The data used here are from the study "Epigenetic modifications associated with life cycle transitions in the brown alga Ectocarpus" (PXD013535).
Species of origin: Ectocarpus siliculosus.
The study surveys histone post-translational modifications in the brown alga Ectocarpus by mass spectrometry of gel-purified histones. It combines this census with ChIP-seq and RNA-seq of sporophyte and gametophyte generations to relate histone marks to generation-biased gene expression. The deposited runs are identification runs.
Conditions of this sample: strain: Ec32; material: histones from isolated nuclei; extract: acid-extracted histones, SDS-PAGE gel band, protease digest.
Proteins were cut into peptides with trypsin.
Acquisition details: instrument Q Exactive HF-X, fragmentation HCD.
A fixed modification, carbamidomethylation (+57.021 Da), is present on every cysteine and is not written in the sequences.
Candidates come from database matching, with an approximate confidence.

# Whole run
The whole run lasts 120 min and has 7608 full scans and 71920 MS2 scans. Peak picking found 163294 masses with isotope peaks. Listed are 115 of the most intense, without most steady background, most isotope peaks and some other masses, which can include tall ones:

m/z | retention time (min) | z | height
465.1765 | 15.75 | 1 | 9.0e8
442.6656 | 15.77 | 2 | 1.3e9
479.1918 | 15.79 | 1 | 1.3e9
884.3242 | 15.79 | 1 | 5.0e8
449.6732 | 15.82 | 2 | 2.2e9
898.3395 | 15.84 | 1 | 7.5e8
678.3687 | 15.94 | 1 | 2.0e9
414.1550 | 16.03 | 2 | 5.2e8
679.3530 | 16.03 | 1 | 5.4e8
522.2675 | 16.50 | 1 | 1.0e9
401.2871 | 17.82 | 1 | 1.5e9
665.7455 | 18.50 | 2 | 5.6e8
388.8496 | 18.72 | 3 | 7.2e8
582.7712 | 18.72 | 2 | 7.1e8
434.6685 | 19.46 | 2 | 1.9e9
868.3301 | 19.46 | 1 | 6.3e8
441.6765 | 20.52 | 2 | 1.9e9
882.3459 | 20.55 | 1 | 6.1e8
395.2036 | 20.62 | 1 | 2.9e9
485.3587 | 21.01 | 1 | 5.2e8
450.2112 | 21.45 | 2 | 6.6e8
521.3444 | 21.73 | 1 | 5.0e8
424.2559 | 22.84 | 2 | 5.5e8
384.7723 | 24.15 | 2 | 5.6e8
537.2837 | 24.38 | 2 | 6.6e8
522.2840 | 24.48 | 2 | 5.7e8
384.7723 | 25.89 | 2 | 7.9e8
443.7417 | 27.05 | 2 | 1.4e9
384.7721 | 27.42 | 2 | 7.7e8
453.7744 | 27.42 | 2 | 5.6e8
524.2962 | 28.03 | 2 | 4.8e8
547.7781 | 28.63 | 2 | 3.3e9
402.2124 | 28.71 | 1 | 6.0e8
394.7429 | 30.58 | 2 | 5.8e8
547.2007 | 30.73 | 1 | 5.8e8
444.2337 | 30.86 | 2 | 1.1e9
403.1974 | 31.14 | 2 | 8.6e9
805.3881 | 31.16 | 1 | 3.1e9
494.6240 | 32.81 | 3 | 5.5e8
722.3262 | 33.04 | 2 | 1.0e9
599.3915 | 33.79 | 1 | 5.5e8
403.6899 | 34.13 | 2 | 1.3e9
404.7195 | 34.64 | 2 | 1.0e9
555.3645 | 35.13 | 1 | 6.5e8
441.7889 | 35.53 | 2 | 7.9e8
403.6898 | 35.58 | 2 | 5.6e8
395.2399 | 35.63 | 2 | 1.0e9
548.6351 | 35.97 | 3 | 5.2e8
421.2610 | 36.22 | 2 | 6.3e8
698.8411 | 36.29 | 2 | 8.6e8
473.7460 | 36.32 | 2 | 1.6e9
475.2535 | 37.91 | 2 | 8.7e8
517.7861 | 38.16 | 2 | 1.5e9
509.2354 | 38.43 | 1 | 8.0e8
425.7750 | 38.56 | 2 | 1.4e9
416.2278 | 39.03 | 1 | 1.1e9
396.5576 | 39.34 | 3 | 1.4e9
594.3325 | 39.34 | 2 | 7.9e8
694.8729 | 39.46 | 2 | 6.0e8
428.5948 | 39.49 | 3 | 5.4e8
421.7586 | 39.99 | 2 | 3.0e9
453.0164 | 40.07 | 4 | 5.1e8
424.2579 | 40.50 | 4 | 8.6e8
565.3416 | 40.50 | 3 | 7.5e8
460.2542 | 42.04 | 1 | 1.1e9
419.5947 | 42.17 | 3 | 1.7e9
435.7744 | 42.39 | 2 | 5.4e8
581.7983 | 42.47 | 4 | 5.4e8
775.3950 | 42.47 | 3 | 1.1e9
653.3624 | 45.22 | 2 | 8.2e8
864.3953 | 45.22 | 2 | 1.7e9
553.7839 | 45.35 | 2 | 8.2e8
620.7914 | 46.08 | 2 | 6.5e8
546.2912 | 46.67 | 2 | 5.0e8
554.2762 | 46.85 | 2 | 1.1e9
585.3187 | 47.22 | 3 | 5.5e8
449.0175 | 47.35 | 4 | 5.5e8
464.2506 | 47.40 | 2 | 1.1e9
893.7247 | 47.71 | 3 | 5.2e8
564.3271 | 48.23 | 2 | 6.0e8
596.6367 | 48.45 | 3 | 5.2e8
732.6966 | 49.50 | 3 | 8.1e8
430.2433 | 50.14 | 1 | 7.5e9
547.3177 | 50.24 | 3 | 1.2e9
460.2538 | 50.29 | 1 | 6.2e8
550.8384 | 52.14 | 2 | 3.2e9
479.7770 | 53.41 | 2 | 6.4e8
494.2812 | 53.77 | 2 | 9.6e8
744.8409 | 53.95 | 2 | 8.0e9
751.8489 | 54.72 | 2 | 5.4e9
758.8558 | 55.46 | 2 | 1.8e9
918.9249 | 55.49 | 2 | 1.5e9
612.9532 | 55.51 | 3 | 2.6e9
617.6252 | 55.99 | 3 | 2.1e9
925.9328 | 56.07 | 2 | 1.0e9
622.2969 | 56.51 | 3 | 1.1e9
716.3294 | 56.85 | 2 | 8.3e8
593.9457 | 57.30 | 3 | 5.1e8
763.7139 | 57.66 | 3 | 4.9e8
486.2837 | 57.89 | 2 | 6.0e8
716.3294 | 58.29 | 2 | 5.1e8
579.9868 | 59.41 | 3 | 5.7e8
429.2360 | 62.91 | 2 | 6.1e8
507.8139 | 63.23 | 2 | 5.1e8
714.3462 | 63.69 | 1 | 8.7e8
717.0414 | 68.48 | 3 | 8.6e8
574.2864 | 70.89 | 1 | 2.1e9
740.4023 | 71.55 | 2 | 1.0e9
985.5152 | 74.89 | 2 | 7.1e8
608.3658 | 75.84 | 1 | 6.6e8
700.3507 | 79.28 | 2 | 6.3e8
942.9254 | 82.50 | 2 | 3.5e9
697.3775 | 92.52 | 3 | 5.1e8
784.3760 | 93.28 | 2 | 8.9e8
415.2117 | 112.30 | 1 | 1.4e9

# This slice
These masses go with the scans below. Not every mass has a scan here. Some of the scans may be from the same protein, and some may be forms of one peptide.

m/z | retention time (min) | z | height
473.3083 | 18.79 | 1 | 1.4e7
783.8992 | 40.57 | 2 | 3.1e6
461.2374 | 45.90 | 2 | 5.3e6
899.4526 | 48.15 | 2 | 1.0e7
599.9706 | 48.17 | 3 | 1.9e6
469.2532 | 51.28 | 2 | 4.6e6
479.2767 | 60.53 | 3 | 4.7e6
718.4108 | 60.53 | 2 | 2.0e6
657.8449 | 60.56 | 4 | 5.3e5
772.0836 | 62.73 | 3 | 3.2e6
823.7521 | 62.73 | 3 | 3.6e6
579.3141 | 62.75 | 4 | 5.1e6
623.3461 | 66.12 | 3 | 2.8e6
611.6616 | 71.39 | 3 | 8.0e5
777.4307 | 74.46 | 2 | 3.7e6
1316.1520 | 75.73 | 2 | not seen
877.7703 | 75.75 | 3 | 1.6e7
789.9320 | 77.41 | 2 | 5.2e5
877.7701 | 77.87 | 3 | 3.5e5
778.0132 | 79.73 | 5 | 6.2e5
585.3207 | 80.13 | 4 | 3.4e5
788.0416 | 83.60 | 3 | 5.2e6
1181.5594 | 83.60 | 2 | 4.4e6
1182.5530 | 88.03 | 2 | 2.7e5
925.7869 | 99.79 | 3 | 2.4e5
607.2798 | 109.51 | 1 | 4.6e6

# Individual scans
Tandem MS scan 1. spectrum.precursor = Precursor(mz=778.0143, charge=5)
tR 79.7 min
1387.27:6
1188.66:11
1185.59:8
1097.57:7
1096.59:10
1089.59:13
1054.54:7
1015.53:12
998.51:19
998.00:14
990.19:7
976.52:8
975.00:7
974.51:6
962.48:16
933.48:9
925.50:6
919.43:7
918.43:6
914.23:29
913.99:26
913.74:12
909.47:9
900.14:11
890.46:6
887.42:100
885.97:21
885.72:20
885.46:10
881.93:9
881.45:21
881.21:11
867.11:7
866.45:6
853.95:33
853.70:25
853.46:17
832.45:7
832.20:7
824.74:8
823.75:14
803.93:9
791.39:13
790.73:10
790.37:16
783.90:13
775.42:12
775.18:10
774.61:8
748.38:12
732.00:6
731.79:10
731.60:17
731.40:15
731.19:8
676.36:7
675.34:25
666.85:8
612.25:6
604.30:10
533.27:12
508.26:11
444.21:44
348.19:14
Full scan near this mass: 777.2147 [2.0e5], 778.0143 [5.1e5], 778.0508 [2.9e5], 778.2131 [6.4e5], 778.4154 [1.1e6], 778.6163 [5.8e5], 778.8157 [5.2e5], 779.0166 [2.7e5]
Peak identities:
348.19 b3
444.21 y9^2
508.26 y10^2
533.27 y5
604.30 y6
666.85 y13^2
675.34 y7
676.36 b6
731.19 y35^5
731.40 b21^3
748.38 y14^2
774.61 p-17^5
783.90 y15^2
790.37 y8
790.73 y23^3
791.39 b7
823.75 y24^3
866.45 y25^3
887.42 y9
900.14 y26^3
962.48 y19^2
976.52 b9
998.00 y20^2
998.51 y10-17
1015.53 y10
1054.54 y21^2
1089.59 b10
1096.59 b21^2
1097.57 y11-17
1185.59 y23^2
1188.66 b11
Proposed peptide: SFLQSLDKGLVTKVDFLAGGDKAYAFVKPDAAGEATR
Est. probability: 99%
Alternative assignments: nothing close
Protein: Uncharacterized protein (Esi_0003_0047, D7FVV2)

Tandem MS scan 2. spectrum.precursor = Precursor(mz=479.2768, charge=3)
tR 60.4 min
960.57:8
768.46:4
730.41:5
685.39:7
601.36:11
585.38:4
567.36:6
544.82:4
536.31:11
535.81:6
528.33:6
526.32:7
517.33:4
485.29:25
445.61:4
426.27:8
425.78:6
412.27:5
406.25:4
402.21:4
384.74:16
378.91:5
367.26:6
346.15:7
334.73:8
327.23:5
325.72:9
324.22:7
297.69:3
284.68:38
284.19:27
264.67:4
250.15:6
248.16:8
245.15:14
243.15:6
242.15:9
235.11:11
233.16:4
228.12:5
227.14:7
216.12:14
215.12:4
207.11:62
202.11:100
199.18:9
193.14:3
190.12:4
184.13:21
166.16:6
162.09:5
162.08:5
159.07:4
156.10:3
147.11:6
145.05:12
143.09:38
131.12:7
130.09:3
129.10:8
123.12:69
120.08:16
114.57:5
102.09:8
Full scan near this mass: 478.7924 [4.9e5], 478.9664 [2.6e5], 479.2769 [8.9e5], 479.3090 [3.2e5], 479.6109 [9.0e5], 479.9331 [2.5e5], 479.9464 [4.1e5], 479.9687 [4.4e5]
Peak identities:
120.08 F immonium
129.10 y1-18
130.09 y1-17
147.11 y1
207.11 a2
235.11 b2
248.16 y2
517.33 y5
535.81 y10-18^2
536.31 y10-17^2
544.82 y10^2
601.36 y11^2
960.57 y9
Proposed peptide: SFLQSLDKGLVTK
Est. probability: 99%
Alternative assignments: nothing close
Protein: Uncharacterized protein (Esi_0003_0047, D7FVV2)

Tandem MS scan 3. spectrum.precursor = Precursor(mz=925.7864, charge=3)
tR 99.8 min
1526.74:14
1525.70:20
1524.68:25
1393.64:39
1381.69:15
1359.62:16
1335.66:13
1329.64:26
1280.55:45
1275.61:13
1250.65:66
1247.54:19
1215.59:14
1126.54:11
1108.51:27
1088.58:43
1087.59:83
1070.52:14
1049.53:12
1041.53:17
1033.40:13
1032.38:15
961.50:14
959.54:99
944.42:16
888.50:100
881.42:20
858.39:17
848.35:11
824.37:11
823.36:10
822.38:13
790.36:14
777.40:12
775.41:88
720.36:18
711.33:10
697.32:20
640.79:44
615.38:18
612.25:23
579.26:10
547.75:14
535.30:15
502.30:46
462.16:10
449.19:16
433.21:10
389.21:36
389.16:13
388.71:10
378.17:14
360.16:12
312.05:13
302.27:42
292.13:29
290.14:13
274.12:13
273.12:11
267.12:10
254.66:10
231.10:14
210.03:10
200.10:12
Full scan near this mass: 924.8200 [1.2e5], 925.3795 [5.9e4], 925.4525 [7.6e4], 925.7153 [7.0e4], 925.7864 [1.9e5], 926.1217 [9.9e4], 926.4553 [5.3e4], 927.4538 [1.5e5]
Peak identities:
200.10 internal QA
231.10 internal ET
273.12 y2-17
274.12 internal IC
290.14 y2
292.13 internal YQ
360.16 internal DLM
378.17 internal FET
389.21 y3
433.21 b4
502.30 y4
535.30 y9-18^2
547.75 b10^2
615.38 y5
640.79 b12^2
697.32 b13^2
775.41 y6
888.50 y7
959.54 y8
1087.59 y9
1250.65 y10
1280.55 b12
1329.64 y23-17^2
1381.69 y11
1393.64 b13
1524.68 b14
Proposed peptide: VGFETSKTEDADLMYQAICILVDR picked at isotope +1
Est. probability: 99%
Alternative assignments: nothing close
Protein: Uncharacterized protein (Esi_0465_0003, D7G251)

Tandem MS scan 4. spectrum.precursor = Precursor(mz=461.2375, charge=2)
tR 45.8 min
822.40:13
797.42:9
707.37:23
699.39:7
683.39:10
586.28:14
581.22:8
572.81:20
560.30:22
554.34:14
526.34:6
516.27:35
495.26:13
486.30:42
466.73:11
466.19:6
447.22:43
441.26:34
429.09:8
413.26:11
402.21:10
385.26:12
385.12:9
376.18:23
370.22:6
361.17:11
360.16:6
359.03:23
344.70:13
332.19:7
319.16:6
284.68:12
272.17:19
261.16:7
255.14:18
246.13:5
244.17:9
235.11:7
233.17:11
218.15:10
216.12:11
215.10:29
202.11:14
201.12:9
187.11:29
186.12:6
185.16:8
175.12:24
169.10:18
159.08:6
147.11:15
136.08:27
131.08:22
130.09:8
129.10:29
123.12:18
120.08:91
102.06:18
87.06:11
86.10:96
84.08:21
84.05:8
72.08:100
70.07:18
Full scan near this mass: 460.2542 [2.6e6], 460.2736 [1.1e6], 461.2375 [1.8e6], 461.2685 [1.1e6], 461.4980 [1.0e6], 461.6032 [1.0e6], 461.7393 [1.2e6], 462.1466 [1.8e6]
Peak identities:
72.08 V immonium
84.08 K-17 immonium
86.10 L/I immonium
120.08 F immonium
129.10 y1-18
130.09 y1-17
147.11 y1
187.11 a2
215.10 b2
233.17 internal FL-28
261.16 internal FL
319.16 y3
376.18 y4
447.22 y5
560.30 y6
707.37 y7
822.40 y8
Proposed peptide: VDFLAGGDK
Est. probability: 99%
Alternative assignments: nothing close
Protein: Uncharacterized protein (Esi_0003_0047, D7FVV2)
Further peaks fit a co-eluting peptide: RVNALENVTIPR/3 at m/z 461.27, with y1 175.12, y2 272.17, b3 370.22, y3 385.26, b4 441.26, y4 486.30, b5 554.34, b7 797.42

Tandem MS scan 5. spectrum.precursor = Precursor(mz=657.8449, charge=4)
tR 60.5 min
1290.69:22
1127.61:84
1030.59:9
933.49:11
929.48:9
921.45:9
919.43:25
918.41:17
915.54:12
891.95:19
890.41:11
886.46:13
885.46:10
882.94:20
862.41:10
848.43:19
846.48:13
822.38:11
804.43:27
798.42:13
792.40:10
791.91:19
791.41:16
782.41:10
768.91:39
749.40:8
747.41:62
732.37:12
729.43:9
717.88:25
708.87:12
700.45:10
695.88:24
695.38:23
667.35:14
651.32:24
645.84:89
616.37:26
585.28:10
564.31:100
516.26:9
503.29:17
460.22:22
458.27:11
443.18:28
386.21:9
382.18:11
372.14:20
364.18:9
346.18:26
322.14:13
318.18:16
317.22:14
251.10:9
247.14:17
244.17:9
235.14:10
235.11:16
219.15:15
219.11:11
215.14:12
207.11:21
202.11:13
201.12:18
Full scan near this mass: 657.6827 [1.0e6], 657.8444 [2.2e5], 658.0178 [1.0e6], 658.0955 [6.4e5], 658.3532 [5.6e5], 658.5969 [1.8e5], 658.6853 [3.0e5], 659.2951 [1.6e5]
Peak identities:
317.22 y3
503.29 y5
616.37 y6
667.35 b12^2
708.87 b13-18^2
717.88 b13^2
747.41 y7
782.41 b14-18^2
791.41 b14^2
791.91 b14^2 iso1
846.48 y8
848.43 b15^2
882.94 b16-18^2
891.95 b16^2
Proposed peptide: AKQEAHNDRIVATFNSVMLADGLK
Est. probability: 90%
Alternative assignments: nothing close
Protein: Uncharacterized protein (Esi_0465_0003, D7G251)
Further peaks fit a co-eluting peptide: LSYAFVYPDSQGKQVLR/3 at m/z 657.68, with b2 201.12, b3 364.18, y6 700.45, y8 915.54, y10 1127.61, y11 1290.69

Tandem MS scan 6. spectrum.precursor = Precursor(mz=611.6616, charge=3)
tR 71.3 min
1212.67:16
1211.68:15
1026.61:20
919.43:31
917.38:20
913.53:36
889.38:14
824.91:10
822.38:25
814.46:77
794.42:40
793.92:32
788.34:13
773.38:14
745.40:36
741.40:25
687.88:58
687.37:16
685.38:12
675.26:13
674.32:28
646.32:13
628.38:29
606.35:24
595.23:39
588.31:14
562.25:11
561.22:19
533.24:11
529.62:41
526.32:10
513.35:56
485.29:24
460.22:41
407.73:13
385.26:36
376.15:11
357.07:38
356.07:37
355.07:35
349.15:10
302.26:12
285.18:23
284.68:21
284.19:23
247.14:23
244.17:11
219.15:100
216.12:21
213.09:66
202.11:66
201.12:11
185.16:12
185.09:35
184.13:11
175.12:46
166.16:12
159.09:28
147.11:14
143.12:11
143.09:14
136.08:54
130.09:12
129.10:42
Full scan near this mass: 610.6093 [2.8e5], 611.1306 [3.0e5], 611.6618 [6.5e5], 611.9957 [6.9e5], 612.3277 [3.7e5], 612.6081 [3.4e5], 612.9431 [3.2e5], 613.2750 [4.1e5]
Peak identities:
136.08 Y immonium
159.09 W immonium
175.12 y1
185.09 internal PD-28
213.09 internal PD
219.15 a2
247.14 b2
349.15 internal YGGA
376.15 internal PDY
385.26 y3
407.73 y6^2
513.35 y4
529.62 y14^3
606.35 y11^2
628.38 y5
687.88 y12^2
745.40 y13^2
793.92 y14^2
794.42 y14^2 iso1
814.46 y6
913.53 y7
1026.61 y8
1211.68 y11
1212.67 y11 iso1
Proposed peptide: FVPDYGGALVWDKPLR
Est. probability: 99%
Alternative assignments: nothing close
Protein: Uncharacterized protein (Esi_0465_0003, D7G251)

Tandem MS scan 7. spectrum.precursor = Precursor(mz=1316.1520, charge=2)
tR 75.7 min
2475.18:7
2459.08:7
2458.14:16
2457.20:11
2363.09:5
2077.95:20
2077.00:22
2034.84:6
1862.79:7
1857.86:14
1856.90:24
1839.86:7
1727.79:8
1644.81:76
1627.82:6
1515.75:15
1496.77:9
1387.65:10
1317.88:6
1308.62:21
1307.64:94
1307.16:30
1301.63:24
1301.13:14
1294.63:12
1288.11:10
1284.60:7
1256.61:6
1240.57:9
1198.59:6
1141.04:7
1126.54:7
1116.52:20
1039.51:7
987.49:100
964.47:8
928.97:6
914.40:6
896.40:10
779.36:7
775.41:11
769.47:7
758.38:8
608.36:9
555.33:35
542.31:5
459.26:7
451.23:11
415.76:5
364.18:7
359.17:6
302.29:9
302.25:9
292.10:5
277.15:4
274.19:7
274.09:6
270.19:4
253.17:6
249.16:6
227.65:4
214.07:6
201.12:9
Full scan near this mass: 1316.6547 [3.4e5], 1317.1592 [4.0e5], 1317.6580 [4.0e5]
Peak identities:
253.17 b2-17
270.19 b2
274.19 y2
542.31 y4-17
555.33 b5
758.38 y13^2
769.47 y6
775.41 b7
928.97 y16^2
987.49 b9
1116.52 b10
1284.60 b12-17
1301.63 b12
1307.16 p-18^2
1307.64 p-17^2
1515.75 y13
1627.82 y14-17
1644.81 y14
1839.86 y16-17
1856.90 y16
2077.00 y18
2457.20 b22
Proposed peptide: IRVGEGYPDEQGNSWSSPLWVVR
Est. probability: 90%
Alternative assignments: nothing close
Protein: Uncharacterized protein (Esi_0003_0047, D7FVV2)

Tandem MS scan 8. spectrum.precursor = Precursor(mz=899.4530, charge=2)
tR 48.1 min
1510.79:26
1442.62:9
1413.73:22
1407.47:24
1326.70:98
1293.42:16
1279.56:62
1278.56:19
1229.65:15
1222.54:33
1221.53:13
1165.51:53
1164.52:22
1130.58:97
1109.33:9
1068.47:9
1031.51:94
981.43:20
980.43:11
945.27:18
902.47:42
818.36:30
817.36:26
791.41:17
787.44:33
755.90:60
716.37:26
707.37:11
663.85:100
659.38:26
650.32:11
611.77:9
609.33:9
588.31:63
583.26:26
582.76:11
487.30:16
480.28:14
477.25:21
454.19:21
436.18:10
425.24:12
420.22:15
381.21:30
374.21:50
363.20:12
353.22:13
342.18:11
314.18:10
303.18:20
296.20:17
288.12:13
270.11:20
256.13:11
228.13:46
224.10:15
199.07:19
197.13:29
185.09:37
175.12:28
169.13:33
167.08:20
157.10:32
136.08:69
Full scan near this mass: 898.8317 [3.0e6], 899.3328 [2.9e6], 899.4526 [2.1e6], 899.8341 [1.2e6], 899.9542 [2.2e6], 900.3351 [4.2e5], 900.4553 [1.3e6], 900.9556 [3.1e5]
Peak identities:
157.10 internal PS-28
167.08 internal PS-18
169.13 internal PV-28
175.12 y1
185.09 internal PS
197.13 internal PV
199.07 b2-18
256.13 internal SAP
270.11 b3-18
288.12 b3
296.20 internal PVV
303.18 y2
374.21 y3
381.21 internal PSPV
425.24 internal PVVE
454.19 b5-18
480.28 internal PSPVV
487.30 y4
650.32 b7-18
659.38 y6
663.85 y12^2
707.37 y13^2
755.90 y14^2
787.44 y7
791.41 y15^2
902.47 y8
1031.51 y9
1130.58 y10
1229.65 y11
1326.70 y12
1413.73 y13
1510.79 y14
Proposed peptide: ESAPSPVVEDQATIAQR
Est. probability: 99%
Alternative assignments: nothing close
Protein: Uncharacterized protein (Esi_0465_0003, D7G251)

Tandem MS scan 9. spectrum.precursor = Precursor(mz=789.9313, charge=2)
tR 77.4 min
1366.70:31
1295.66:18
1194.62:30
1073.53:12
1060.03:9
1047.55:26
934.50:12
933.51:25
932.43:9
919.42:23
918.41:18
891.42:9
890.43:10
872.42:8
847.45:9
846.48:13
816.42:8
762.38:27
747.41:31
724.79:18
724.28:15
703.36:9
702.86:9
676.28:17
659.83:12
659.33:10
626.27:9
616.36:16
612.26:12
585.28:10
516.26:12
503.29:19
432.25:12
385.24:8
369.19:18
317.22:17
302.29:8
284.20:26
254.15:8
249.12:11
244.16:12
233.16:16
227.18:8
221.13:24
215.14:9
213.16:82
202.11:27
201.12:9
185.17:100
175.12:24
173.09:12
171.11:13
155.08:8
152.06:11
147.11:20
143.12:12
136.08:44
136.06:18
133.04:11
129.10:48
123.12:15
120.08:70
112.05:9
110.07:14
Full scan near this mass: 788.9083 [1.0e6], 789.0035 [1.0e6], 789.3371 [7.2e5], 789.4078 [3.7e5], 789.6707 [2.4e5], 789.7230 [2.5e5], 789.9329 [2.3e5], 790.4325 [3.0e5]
Relative to scan 5, the neutral mass is about 1049.50 Da lighter. Recurring here: scan 5's y3, y5, y6, y7 and y8.
Peak identities:
120.08 F immonium
129.10 y1-18
143.12 internal VA-28
147.11 y1
155.08 internal AT-18
171.11 internal VA
173.09 internal AT
185.17 a2
213.16 b2
221.13 internal TF-28
249.12 internal TF
284.20 b3
317.22 y3
385.24 b4
432.25 y4
503.29 y5
616.36 y6
747.41 y7
846.48 y8
933.51 y9
1047.55 y10
1194.62 y11
1295.66 y12
1366.70 y13
Proposed peptide: IVATFNSVMLADGLK
Est. probability: 99%
Alternative assignments: nothing close
Protein: Uncharacterized protein (Esi_0465_0003, D7G251)

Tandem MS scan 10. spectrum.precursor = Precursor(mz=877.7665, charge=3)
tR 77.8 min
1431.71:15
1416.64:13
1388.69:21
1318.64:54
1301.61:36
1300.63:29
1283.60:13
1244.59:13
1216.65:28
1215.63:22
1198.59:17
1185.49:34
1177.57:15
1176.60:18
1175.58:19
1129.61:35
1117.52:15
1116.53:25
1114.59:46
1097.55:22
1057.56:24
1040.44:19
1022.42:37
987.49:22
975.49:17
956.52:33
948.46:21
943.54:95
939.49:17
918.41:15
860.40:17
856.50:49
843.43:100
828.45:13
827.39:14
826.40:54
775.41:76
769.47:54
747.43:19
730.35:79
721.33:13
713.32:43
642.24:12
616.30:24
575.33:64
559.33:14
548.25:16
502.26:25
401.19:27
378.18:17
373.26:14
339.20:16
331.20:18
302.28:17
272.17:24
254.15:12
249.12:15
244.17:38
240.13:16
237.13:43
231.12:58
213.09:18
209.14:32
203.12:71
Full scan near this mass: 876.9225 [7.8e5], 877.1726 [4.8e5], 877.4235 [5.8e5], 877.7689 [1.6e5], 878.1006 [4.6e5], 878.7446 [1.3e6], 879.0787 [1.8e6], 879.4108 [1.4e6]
The same neutral mass as scan 7, in a different charge state, but 2 min later. Recurring here: that scan's b7, b9, b10, b12 and y6.
Peak identities:
373.26 y3
559.33 y4
769.47 y6
775.41 b7
856.50 y7
943.54 y8
987.49 b9
1116.53 b10
1129.61 y9
1216.65 y10
1244.59 b11
1283.60 b12-18
1301.61 b12
Proposed peptide: IRVGEGYPDEQGNSWSSPLWVVR
Est. probability: 99%
Alternative assignments: nothing close
Protein: Uncharacterized protein (Esi_0003_0047, D7FVV2)

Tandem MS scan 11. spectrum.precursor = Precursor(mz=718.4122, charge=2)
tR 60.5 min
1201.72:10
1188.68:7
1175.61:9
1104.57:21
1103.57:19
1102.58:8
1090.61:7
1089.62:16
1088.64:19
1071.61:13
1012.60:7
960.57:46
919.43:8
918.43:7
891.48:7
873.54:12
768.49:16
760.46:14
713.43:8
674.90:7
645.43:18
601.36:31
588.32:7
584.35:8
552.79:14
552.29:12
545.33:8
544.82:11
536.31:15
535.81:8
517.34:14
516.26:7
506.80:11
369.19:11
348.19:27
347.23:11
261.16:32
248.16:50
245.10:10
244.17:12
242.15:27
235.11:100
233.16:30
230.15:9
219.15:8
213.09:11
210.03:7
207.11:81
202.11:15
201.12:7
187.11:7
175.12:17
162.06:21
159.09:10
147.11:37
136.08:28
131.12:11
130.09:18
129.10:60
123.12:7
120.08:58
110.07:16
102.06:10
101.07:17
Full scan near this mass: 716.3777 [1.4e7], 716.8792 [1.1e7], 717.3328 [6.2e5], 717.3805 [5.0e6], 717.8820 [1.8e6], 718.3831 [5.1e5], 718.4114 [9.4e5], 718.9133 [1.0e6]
Same neutral mass as scan 2, at another charge and at about the same time. Shared peaks include that scan's b2, y1, y2, y5, y9, y10^2 and y11^2.
Peak identities:
101.07 Q immonium
120.08 F immonium
129.10 y1-18
130.09 y1-17
147.11 y1
201.12 internal SL
207.11 a2
230.15 y2-18
233.16 internal FL-28
235.11 b2
242.15 internal LQ
248.16 y2
261.16 internal FL
347.23 y3
348.19 b3
517.34 y5
535.81 y10-18^2
536.31 y10-17^2
544.82 y10^2
601.36 y11^2
645.43 y6
674.90 y12^2
760.46 y7
873.54 y8
960.57 y9
1071.61 y10-17
1088.64 y10
1188.68 b11
1201.72 y11
Proposed peptide: SFLQSLDKGLVTK
Est. probability: 99%
Alternative assignments: nothing close
Protein: Uncharacterized protein (Esi_0003_0047, D7FVV2)

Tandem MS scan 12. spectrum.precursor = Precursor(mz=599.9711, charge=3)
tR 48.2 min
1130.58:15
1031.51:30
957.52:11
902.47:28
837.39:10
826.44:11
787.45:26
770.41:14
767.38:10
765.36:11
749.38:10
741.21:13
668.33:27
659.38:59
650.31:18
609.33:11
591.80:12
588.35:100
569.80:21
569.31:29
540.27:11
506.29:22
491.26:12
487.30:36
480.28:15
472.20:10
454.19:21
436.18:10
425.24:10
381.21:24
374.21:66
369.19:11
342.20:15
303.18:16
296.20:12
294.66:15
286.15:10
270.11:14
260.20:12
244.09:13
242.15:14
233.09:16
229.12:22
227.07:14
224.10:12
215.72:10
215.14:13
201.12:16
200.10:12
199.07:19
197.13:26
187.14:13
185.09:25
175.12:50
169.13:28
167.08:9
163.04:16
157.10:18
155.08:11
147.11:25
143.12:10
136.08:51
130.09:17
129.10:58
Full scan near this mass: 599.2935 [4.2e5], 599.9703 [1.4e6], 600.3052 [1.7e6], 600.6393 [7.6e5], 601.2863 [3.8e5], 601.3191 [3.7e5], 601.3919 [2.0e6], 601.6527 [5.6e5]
The same neutral mass as scan 8, in a different charge state and at about the same time. Shared peaks include scan 8's y2, y3, y4, y6, y7, y8, y9 and y10.
Peak identities:
157.10 internal PS-28
167.08 internal PS-18
169.13 internal PV-28
175.12 y1
185.09 internal PS
187.14 internal TI-28
197.13 internal PV
199.07 b2-18
200.10 internal QA
201.12 internal VE-28
215.14 internal TI
229.12 internal VE
244.09 internal DQ
270.11 b3-18
286.15 y2-17
296.20 internal PVV
303.18 y2
374.21 y3
381.21 internal PSPV
425.24 internal PVVE
454.19 b5-18
472.20 b5
480.28 internal PSPVV
487.30 y4
540.27 internal PVVED
588.35 y5
609.33 internal PSPVVE
650.31 b7-18
659.38 y6
668.33 b7
770.41 y7-17
787.45 y7
902.47 y8
1031.51 y9
1130.58 y10
Proposed peptide: ESAPSPVVEDQATIAQR
Est. probability: 99%
Alternative assignments: nothing close
Protein: Uncharacterized protein (Esi_0465_0003, D7G251)

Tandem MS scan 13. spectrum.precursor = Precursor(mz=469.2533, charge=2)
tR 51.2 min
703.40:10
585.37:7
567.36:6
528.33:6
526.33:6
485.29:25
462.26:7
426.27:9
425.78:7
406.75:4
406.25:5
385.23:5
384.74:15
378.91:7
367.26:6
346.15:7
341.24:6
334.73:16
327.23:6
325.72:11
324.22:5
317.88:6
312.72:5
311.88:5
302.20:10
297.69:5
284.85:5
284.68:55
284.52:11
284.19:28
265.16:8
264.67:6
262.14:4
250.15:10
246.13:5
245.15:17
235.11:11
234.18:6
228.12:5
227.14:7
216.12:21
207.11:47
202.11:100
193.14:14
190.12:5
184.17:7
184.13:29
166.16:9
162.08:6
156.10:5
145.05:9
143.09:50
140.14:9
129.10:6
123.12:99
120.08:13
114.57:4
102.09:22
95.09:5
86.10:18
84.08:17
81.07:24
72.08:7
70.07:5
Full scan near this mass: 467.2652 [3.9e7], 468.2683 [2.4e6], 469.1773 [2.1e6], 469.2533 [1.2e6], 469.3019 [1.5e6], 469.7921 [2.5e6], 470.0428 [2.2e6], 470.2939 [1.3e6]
Against scan 11, this peptide measures about 498.32 Da lighter. Shared peaks include scan 11's b2. Moved by the same mass: that scan's y7 to 262.14 (y2 here), y9 to 462.26 (y4 here), y11 to 703.40 (y6 here).
Peak identities:
84.08 K-17 immonium
86.10 L/I immonium
120.08 F immonium
129.10 y1-18
207.11 a2
235.11 b2
262.14 y2
462.26 y4
703.40 y6
Proposed peptide: SFLQSLDK
Est. probability: 90%
Alternative assignments: nothing close
Protein: Uncharacterized protein (Esi_0003_0047, D7FVV2)

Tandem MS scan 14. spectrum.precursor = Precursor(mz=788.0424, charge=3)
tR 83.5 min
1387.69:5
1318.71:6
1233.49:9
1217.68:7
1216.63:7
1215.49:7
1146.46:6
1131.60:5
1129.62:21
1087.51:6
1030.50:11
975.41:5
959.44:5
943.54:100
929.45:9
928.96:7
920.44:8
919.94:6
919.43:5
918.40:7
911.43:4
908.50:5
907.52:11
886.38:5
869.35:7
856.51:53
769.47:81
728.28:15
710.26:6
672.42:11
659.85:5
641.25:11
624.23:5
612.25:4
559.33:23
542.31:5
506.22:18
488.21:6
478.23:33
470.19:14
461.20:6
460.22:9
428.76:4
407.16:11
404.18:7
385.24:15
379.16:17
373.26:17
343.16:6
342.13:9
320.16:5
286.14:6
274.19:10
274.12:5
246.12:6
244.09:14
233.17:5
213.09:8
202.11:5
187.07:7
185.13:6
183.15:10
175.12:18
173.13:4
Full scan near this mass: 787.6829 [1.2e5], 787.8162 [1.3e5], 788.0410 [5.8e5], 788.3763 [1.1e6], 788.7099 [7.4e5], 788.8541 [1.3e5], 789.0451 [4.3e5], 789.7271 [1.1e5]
Against scan 10, this peptide measures about 269.17 Da lighter. Recurring here: that scan's y3, y4, y6, y7, y8, y9 and y10. Moved by the same mass: scan 10's b11 to 975.41 (b9 here).
Peak identities:
175.12 y1
187.07 internal GE
213.09 internal PD
244.09 internal GEG
246.12 internal SW-28
274.12 internal SW
274.19 y2
286.14 b3
342.13 internal PDE
343.16 b4
373.26 y3
385.24 y6^2
407.16 internal GEGY
428.76 y7^2
470.19 internal PDEQ
478.23 a5
488.21 b5-18
506.22 b5
542.31 y4-17
559.33 y4
641.25 internal PDEQGN
672.42 y5
769.47 y6
856.51 y7
919.94 y16-18^2
920.44 y16-17^2
928.96 y16^2
929.45 y16^2 iso1
943.54 y8
975.41 b9
1129.62 y9
1146.46 b11
1215.49 b12-18
1216.63 y10
1233.49 b12
1387.69 y12
Proposed peptide: VGEGYPDEQGNSWSSPLWVVR
Est. probability: 99%
Alternative assignments: nothing close
Protein: Uncharacterized protein (Esi_0003_0047, D7FVV2)

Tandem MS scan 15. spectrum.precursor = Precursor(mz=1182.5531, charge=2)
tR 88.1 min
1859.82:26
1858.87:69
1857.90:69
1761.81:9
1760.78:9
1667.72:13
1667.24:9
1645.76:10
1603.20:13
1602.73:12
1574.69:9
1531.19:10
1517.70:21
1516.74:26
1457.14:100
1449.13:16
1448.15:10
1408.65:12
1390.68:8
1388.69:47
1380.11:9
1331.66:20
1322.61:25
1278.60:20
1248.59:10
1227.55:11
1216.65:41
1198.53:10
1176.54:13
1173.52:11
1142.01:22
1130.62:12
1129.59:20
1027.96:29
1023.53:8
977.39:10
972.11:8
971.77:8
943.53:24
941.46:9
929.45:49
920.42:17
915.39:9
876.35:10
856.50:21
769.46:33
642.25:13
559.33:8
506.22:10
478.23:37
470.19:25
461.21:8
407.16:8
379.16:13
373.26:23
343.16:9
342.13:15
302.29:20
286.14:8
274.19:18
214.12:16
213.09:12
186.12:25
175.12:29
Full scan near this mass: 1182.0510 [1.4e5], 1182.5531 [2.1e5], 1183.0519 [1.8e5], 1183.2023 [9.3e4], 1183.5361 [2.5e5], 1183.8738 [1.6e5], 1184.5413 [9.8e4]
Peak identities:
175.12 y1
274.19 y2
286.14 b3
342.13 internal PDE
343.16 b4
373.26 y3
407.16 internal GEGY
470.19 internal PDEQ
478.23 a5
506.22 b5
559.33 y4
769.46 y6
856.50 y7
920.42 y16-18^2
929.45 y16^2
943.53 y8
1129.59 y9
1173.52 p-17^2
1216.65 y10
1331.66 y11
1388.69 y12
1516.74 y13
1857.90 y16
Proposed peptide: VGEGYPDEQGN[Deamidated]SWSSPLWVVR picked at isotope +1
Est. probability: 90%
Alternative assignments: nothing close
Protein: Uncharacterized protein (Esi_0003_0047, D7FVV2)

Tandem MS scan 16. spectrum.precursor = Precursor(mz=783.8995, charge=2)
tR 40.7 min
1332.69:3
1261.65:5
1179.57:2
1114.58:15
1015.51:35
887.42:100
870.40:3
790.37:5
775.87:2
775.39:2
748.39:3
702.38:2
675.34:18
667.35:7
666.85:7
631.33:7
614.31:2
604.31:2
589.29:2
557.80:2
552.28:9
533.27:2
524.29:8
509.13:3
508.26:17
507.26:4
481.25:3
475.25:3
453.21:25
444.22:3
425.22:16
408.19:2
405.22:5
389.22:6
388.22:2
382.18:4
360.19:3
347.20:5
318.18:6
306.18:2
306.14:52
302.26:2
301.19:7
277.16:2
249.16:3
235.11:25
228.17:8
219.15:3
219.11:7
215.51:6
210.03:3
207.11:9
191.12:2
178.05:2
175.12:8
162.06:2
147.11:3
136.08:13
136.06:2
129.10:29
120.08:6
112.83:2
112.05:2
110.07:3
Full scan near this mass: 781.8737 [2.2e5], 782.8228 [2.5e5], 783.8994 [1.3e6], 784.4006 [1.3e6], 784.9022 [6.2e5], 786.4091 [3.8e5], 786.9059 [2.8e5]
Relative to scan 1, this peptide measures about 2319.25 Da lighter. Recurring here: that scan's y7, y8, y9, y9^2, y10, y10^2, y13^2 and y14^2.
Peak identities:
120.08 F immonium
136.08 Y immonium
175.12 y1
191.12 internal AF-28
207.11 a2
219.11 internal AF
228.17 internal VK
235.11 b2
306.14 b3
318.18 internal AFV
347.20 y3
382.18 internal YAF
389.22 b7^2
425.22 a4
444.22 y9^2
453.21 b4
481.25 internal YAFV
508.26 y10^2
524.29 a5
533.27 y5
552.28 b5
557.80 y11^2
604.31 y6
631.33 y12^2
666.85 y13^2
667.35 y13^2 iso1
675.34 y7
748.39 y14^2
775.39 p-17^2
790.37 y8
870.40 y9-17
887.42 y9
1015.51 y10
1114.58 y11
1261.65 y12
1332.69 y13
Proposed peptide: AYAFVKPDAAGEATR
Est. probability: 99%
Alternative assignments: nothing close
Protein: Uncharacterized protein (Esi_0003_0047, D7FVV2)

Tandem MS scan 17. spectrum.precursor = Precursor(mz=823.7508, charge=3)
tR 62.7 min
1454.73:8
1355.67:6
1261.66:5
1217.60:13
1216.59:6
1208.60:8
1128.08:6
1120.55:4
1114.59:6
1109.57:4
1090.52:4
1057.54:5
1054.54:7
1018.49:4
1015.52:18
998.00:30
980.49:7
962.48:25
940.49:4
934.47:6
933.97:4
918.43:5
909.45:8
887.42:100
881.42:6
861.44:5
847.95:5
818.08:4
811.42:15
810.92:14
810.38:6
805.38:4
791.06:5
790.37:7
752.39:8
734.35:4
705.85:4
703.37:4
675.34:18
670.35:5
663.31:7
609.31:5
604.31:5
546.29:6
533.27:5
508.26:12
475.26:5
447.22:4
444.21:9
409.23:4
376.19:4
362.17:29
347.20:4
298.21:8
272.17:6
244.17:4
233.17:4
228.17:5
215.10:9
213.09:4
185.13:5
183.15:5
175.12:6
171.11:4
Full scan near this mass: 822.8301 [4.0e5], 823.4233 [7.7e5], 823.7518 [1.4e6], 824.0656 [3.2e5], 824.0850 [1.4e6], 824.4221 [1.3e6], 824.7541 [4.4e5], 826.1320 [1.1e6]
Relative to scan 16, this peptide measures about 902.45 Da heavier. Shared peaks include scan 16's y7, y8, y9, y9^2, y10, y10^2, y11 and y12. Shifted by that mass: that scan's b3 to 1208.60 (b12 here), b4 to 1355.67 (b13 here), b5 to 1454.73 (b14 here).
Peak identities:
175.12 y1
185.13 internal LA
213.09 internal PD
215.10 b2
228.17 internal VK
347.20 y3
362.17 b3
376.19 internal DFL
444.21 y9^2
447.22 internal DFLA
475.26 b4
508.26 y10^2
533.27 y5
546.29 b5
604.31 y6
675.34 y7
703.37 y21^3
752.39 y22^3
790.37 y8
818.08 p-17^3
847.95 y16^2
887.42 y9
933.97 y18^2
934.47 y18^2 iso1
962.48 y19^2
998.00 y20^2
1015.52 y10
1054.54 y21^2
1114.59 y11
1128.08 y22^2
1208.60 b12
1261.66 y12
1355.67 b13
1454.73 b14
Proposed peptide: VDFLAGGDKAYAFVKPDAAGEATR
Est. probability: 99%
Alternative assignments: nothing close
Protein: Uncharacterized protein (Esi_0003_0047, D7FVV2)

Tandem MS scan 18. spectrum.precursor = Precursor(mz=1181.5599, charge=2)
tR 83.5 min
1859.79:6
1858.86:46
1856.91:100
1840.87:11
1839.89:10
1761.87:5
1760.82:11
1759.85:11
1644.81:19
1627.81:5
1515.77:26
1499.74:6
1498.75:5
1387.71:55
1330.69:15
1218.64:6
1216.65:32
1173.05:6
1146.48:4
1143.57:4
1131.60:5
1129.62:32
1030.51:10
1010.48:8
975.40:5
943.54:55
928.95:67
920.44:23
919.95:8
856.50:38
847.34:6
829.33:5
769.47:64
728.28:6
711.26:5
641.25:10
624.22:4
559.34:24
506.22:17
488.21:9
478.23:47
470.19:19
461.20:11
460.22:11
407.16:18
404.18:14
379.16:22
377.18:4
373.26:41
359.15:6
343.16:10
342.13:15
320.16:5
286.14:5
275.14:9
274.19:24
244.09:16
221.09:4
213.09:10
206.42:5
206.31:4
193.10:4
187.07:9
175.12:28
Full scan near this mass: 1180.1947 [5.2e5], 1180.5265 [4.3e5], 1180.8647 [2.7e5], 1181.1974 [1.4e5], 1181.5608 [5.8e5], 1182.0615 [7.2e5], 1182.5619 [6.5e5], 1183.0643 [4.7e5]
The same neutral mass as scan 14, at another charge and at about the same time. Shared peaks include that scan's y4, y6, y7, y8, y9, y10, y12 and y16^2.
Peak identities:
175.12 y1
187.07 internal GE
193.10 internal GY-28
213.09 internal PD
221.09 internal GY
244.09 internal GEG
274.19 y2
286.14 b3
342.13 internal PDE
343.16 b4
373.26 y3
407.16 internal GEGY
470.19 internal PDEQ
478.23 a5
488.21 b5-18
506.22 b5
559.34 y4
641.25 internal PDEQGN
769.47 y6
829.33 b8-18
847.34 b8
856.50 y7
919.95 y16-18^2
920.44 y16-17^2
928.95 y16^2
943.54 y8
975.40 b9
1010.48 y17^2
1129.62 y9
1146.48 b11
1173.05 p-17^2
1216.65 y10
1330.69 y11
1387.71 y12
1498.75 y13-17
1499.74 y13-17 iso1
1515.77 y13
1644.81 y14
1759.85 y15
1856.91 y16
Proposed peptide: VGEGYPDEQGNSWSSPLWVVR
Est. probability: 99%
Alternative assignments: nothing close
Protein: Uncharacterized protein (Esi_0003_0047, D7FVV2)

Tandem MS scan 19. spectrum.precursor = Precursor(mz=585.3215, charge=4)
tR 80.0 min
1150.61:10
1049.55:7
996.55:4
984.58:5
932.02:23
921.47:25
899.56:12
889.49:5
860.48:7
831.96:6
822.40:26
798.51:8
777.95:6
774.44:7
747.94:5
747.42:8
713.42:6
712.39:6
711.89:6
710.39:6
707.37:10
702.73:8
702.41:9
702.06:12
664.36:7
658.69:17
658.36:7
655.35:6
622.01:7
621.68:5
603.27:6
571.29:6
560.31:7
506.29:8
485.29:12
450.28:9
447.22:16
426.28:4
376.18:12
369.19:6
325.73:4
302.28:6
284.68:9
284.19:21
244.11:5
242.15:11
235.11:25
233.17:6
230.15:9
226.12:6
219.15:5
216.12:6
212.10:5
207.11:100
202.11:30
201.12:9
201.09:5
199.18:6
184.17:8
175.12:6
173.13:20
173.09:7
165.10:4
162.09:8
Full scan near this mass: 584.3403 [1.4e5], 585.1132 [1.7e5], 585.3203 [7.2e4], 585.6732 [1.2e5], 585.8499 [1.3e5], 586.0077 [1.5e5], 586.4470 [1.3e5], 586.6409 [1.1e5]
Compared with scan 11, this peptide measures about 902.45 Da heavier. The peaks in common include scan 11's b2. Shifted by that mass: that scan's y1 to 1049.55 (y10 here), y2 to 1150.61 (y11 here).
Peak identities:
173.13 internal SL-28
201.12 internal SL
207.11 a2
230.15 internal TK
235.11 b2
242.15 internal LQ
376.18 y4
447.22 y5
506.29 b14^3
560.31 y6
621.68 y18^3
622.01 y18^3 iso1
658.36 b6-18
664.36 y19^3
702.06 y20^3
707.37 y7
710.39 y14^2
774.44 y15^2
822.40 y8
831.96 y16^2
921.47 y9
932.02 y18^2
1049.55 y10
1150.61 y11
Proposed peptide: SFLQSLDKGLVTKVDFLAGGDK
Est. probability: 99%
Alternative assignments: nothing close
Protein: Uncharacterized protein (Esi_0003_0047, D7FVV2)

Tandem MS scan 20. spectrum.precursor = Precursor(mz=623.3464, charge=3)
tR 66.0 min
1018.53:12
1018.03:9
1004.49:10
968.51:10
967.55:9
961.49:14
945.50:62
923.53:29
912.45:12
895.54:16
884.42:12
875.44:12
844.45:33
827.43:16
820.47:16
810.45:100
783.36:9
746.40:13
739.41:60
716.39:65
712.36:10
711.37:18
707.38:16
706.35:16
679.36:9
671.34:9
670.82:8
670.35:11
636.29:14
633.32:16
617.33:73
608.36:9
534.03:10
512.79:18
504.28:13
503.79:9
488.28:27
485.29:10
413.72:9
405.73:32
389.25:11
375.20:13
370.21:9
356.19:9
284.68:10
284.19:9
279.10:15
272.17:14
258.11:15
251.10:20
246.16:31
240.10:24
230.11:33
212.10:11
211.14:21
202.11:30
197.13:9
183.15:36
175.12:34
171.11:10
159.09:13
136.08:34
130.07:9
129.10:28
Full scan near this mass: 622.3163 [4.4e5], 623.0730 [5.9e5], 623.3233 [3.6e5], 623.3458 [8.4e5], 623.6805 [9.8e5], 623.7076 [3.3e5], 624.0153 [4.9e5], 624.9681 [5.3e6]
Peak identities:
175.12 y1
183.15 internal PL-28
197.13 internal VP
211.14 internal PL
212.10 internal TQ-18
230.11 internal TQ
246.16 y2
370.21 b7^2
375.20 y3
405.73 b8^2
413.72 y7-18^2
488.28 y4
503.79 b10-18^2
504.28 b10-17^2
512.79 b10^2
617.33 y5
716.39 y6
739.41 b7
810.45 b8
827.43 y7-17
844.45 y7
895.54 a9
923.53 b9
945.50 y8
Proposed peptide: ASRVPLDAITQVELEAR
Est. probability: 99%
Alternative assignments: nothing close
Protein: Uncharacterized protein (Esi_0465_0003, D7G251)

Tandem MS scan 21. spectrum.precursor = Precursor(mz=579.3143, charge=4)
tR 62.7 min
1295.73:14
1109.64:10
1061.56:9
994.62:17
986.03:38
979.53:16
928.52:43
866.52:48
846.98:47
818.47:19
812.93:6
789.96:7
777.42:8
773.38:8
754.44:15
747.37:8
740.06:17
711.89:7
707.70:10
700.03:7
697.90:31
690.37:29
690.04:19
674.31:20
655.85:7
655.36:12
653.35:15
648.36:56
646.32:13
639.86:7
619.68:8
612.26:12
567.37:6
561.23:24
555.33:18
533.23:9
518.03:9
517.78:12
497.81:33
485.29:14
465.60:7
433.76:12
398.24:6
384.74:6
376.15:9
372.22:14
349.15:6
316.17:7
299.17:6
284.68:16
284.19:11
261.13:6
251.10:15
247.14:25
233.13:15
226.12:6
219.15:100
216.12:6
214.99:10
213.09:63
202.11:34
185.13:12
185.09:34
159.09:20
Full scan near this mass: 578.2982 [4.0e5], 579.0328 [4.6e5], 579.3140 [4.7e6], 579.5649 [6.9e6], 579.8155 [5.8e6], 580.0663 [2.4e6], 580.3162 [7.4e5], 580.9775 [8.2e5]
Relative to scan 6, this peptide measures about 481.27 Da heavier. The peaks in common include that scan's b2. Shifted by that mass, divided by the ion's charge: that scan's y3 to 866.52 (y8 here), y4 to 994.62 (y9 here), y5 to 1109.64 (y10 here), y6 to 1295.73 (y11 here), y6^2 to 648.36 (y11^2 here).
Peak identities:
159.09 W immonium
185.09 internal PD-28
185.13 internal AL
213.09 internal PD
219.15 a2
226.12 internal QP
247.14 b2
299.17 internal GGAL
349.15 internal YGGA
372.22 y4
376.15 internal PDY
433.76 y8^2
465.60 y12^3
497.81 y9^2
517.78 y19^4
518.03 y19^4 iso1
555.33 y10^2
561.23 internal PDYGGA
639.86 y11-17^2
648.36 y11^2
690.04 y19^3
690.37 y19^3 iso1
697.90 y12^2
754.44 y13^2
789.96 y14^2
818.47 y15^2
846.98 y16^2
866.52 y8
928.52 y17^2
986.03 y18^2
994.62 y9
1109.64 y10
1295.73 y11
Proposed peptide: FVPDYGGALVWDKPLRQPGAK
Est. probability: 99%
Alternative assignments: nothing close
Protein: Uncharacterized protein (Esi_0465_0003, D7G251)

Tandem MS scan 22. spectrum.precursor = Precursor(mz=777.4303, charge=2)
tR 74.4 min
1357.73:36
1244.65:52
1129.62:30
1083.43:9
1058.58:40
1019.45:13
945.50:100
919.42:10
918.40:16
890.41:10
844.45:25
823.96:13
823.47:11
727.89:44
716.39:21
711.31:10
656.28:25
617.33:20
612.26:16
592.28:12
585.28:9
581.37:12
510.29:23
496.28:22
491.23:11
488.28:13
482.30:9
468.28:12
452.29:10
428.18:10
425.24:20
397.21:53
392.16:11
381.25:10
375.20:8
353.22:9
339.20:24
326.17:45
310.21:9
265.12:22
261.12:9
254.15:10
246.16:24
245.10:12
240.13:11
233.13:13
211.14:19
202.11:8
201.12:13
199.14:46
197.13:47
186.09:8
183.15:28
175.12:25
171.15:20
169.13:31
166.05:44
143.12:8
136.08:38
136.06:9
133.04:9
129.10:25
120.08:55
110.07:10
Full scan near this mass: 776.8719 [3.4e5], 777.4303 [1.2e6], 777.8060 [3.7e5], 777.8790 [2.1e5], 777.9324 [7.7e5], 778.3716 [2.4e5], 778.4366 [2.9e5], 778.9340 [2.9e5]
Against scan 20, this peptide measures about 314.17 Da lighter. Recurring here: scan 20's y1, y2, y3, y4, y5, y6, y7 and y8. Moved by the same mass: scan 20's b7 to 425.24 (b4 here), b8 to 496.28 (b5 here).
Peak identities:
169.13 a2
175.12 y1
183.15 internal PL-28
197.13 b2
211.14 internal PL
246.16 y2
310.21 b3
326.17 internal PLD
375.20 y3
397.21 internal PLDA
425.24 b4
468.28 a5
488.28 y4
496.28 b5
510.29 internal PLDAI
617.33 y5
716.39 y6
727.89 y13^2
844.45 y7
945.50 y8
1058.58 y9
1129.62 y10
1244.65 y11
1357.73 y12
Proposed peptide: VPLDAITQVELEAR
Est. probability: 99%
Alternative assignments: nothing close
Protein: Uncharacterized protein (Esi_0465_0003, D7G251)

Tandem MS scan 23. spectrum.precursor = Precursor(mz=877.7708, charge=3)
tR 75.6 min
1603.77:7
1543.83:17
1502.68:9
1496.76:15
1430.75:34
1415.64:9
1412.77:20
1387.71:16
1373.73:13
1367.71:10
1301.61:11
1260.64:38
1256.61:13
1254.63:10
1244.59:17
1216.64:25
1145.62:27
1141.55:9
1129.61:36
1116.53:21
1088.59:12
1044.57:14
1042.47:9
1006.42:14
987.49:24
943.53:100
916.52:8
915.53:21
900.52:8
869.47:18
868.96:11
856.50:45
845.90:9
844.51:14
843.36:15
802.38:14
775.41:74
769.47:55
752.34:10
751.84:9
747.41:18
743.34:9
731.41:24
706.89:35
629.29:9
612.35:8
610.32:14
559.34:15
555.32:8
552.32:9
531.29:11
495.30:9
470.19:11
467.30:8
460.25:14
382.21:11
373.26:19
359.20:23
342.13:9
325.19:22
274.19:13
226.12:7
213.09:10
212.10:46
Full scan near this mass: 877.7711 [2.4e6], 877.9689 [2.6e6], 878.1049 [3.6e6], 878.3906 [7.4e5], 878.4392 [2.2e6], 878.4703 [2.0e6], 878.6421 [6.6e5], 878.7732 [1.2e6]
The same neutral mass as scan 7, in a different charge state and at about the same time. Shared peaks include that scan's b5, b7, b9, b10, b12, y2 and y6.
Peak identities:
213.09 internal PD
274.19 y2
342.13 internal PDE
373.26 y3
470.19 internal PDEQ
555.32 b5
559.34 y4
612.35 b6
743.34 b14-17^2
747.41 a7
751.84 b14^2
752.34 b14^2 iso1
769.47 y6
775.41 b7
856.50 y7
943.53 y8
987.49 b9
1116.53 b10
1129.61 y9
1216.64 y10
1244.59 b11
1301.61 b12
1387.71 y12
1415.64 b13
1502.68 b14
Proposed peptide: IRVGEGYPDEQGNSWSSPLWVVR
Est. probability: 99%
Alternative assignments: nothing close
Protein: Uncharacterized protein (Esi_0003_0047, D7FVV2)

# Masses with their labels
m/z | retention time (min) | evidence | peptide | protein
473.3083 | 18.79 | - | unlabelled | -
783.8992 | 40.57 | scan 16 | AYAFVKPDAAGEATR | Uncharacterized protein (D7FVV2)
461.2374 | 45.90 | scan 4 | VDFLAGGDK | Uncharacterized protein (D7FVV2)
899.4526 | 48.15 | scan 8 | ESAPSPVVEDQATIAQR | Uncharacterized protein (D7G251)
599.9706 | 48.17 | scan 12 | ESAPSPVVEDQATIAQR | Uncharacterized protein (D7G251)
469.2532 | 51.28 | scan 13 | SFLQSLDK | Uncharacterized protein (D7FVV2)
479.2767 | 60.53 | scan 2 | SFLQSLDKGLVTK | Uncharacterized protein (D7FVV2)
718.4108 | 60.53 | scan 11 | SFLQSLDKGLVTK | Uncharacterized protein (D7FVV2)
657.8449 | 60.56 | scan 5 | AKQEAHNDRIVATFNSVMLADGLK | Uncharacterized protein (D7G251)
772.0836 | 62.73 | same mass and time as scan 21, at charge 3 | FVPDYGGALVWDKPLRQPGAK | Uncharacterized protein (D7G251)
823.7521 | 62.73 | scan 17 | VDFLAGGDKAYAFVKPDAAGEATR | Uncharacterized protein (D7FVV2)
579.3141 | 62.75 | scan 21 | FVPDYGGALVWDKPLRQPGAK | Uncharacterized protein (D7G251)
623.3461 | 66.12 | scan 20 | ASRVPLDAITQVELEAR | Uncharacterized protein (D7G251)
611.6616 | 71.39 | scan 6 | FVPDYGGALVWDKPLR | Uncharacterized protein (D7G251)
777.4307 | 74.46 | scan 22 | VPLDAITQVELEAR | Uncharacterized protein (D7G251)
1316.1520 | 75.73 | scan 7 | IRVGEGYPDEQGNSWSSPLWVVR | Uncharacterized protein (D7FVV2)
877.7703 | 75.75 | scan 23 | IRVGEGYPDEQGNSWSSPLWVVR | Uncharacterized protein (D7FVV2)
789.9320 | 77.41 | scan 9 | IVATFNSVMLADGLK | Uncharacterized protein (D7G251)
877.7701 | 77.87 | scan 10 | IRVGEGYPDEQGNSWSSPLWVVR | Uncharacterized protein (D7FVV2)
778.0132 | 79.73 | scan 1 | SFLQSLDKGLVTKVDFLAGGDKAYAFVKPDAAGEATR | Uncharacterized protein (D7FVV2)
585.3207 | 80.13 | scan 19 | SFLQSLDKGLVTKVDFLAGGDK | Uncharacterized protein (D7FVV2)
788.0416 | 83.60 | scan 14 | VGEGYPDEQGNSWSSPLWVVR | Uncharacterized protein (D7FVV2)
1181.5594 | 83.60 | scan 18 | VGEGYPDEQGNSWSSPLWVVR | Uncharacterized protein (D7FVV2)
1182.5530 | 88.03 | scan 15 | VGEGYPDEQGN[Deamidated]SWSSPLWVVR picked at isotope +1 | Uncharacterized protein (D7FVV2)
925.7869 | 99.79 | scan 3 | VGFETSKTEDADLMYQAICILVDR picked at isotope +1 | Uncharacterized protein (D7G251)
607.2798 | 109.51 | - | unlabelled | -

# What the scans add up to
- Scans 1, 2, 4, 7, 10, 11, 13, 14, 15, 16, 17, 18, 19 and 23: 9 peptides of Uncharacterized protein (Esi_0003_0047, D7FVV2). These scans cover residues 83-142 of its 168 residues.
- Scans 3, 5, 6, 8, 9, 12, 20, 21 and 22: 8 peptides of Uncharacterized protein (Esi_0465_0003, D7G251). These scans cover residues 49-89, 108-145 and 156-179 of its 182 residues.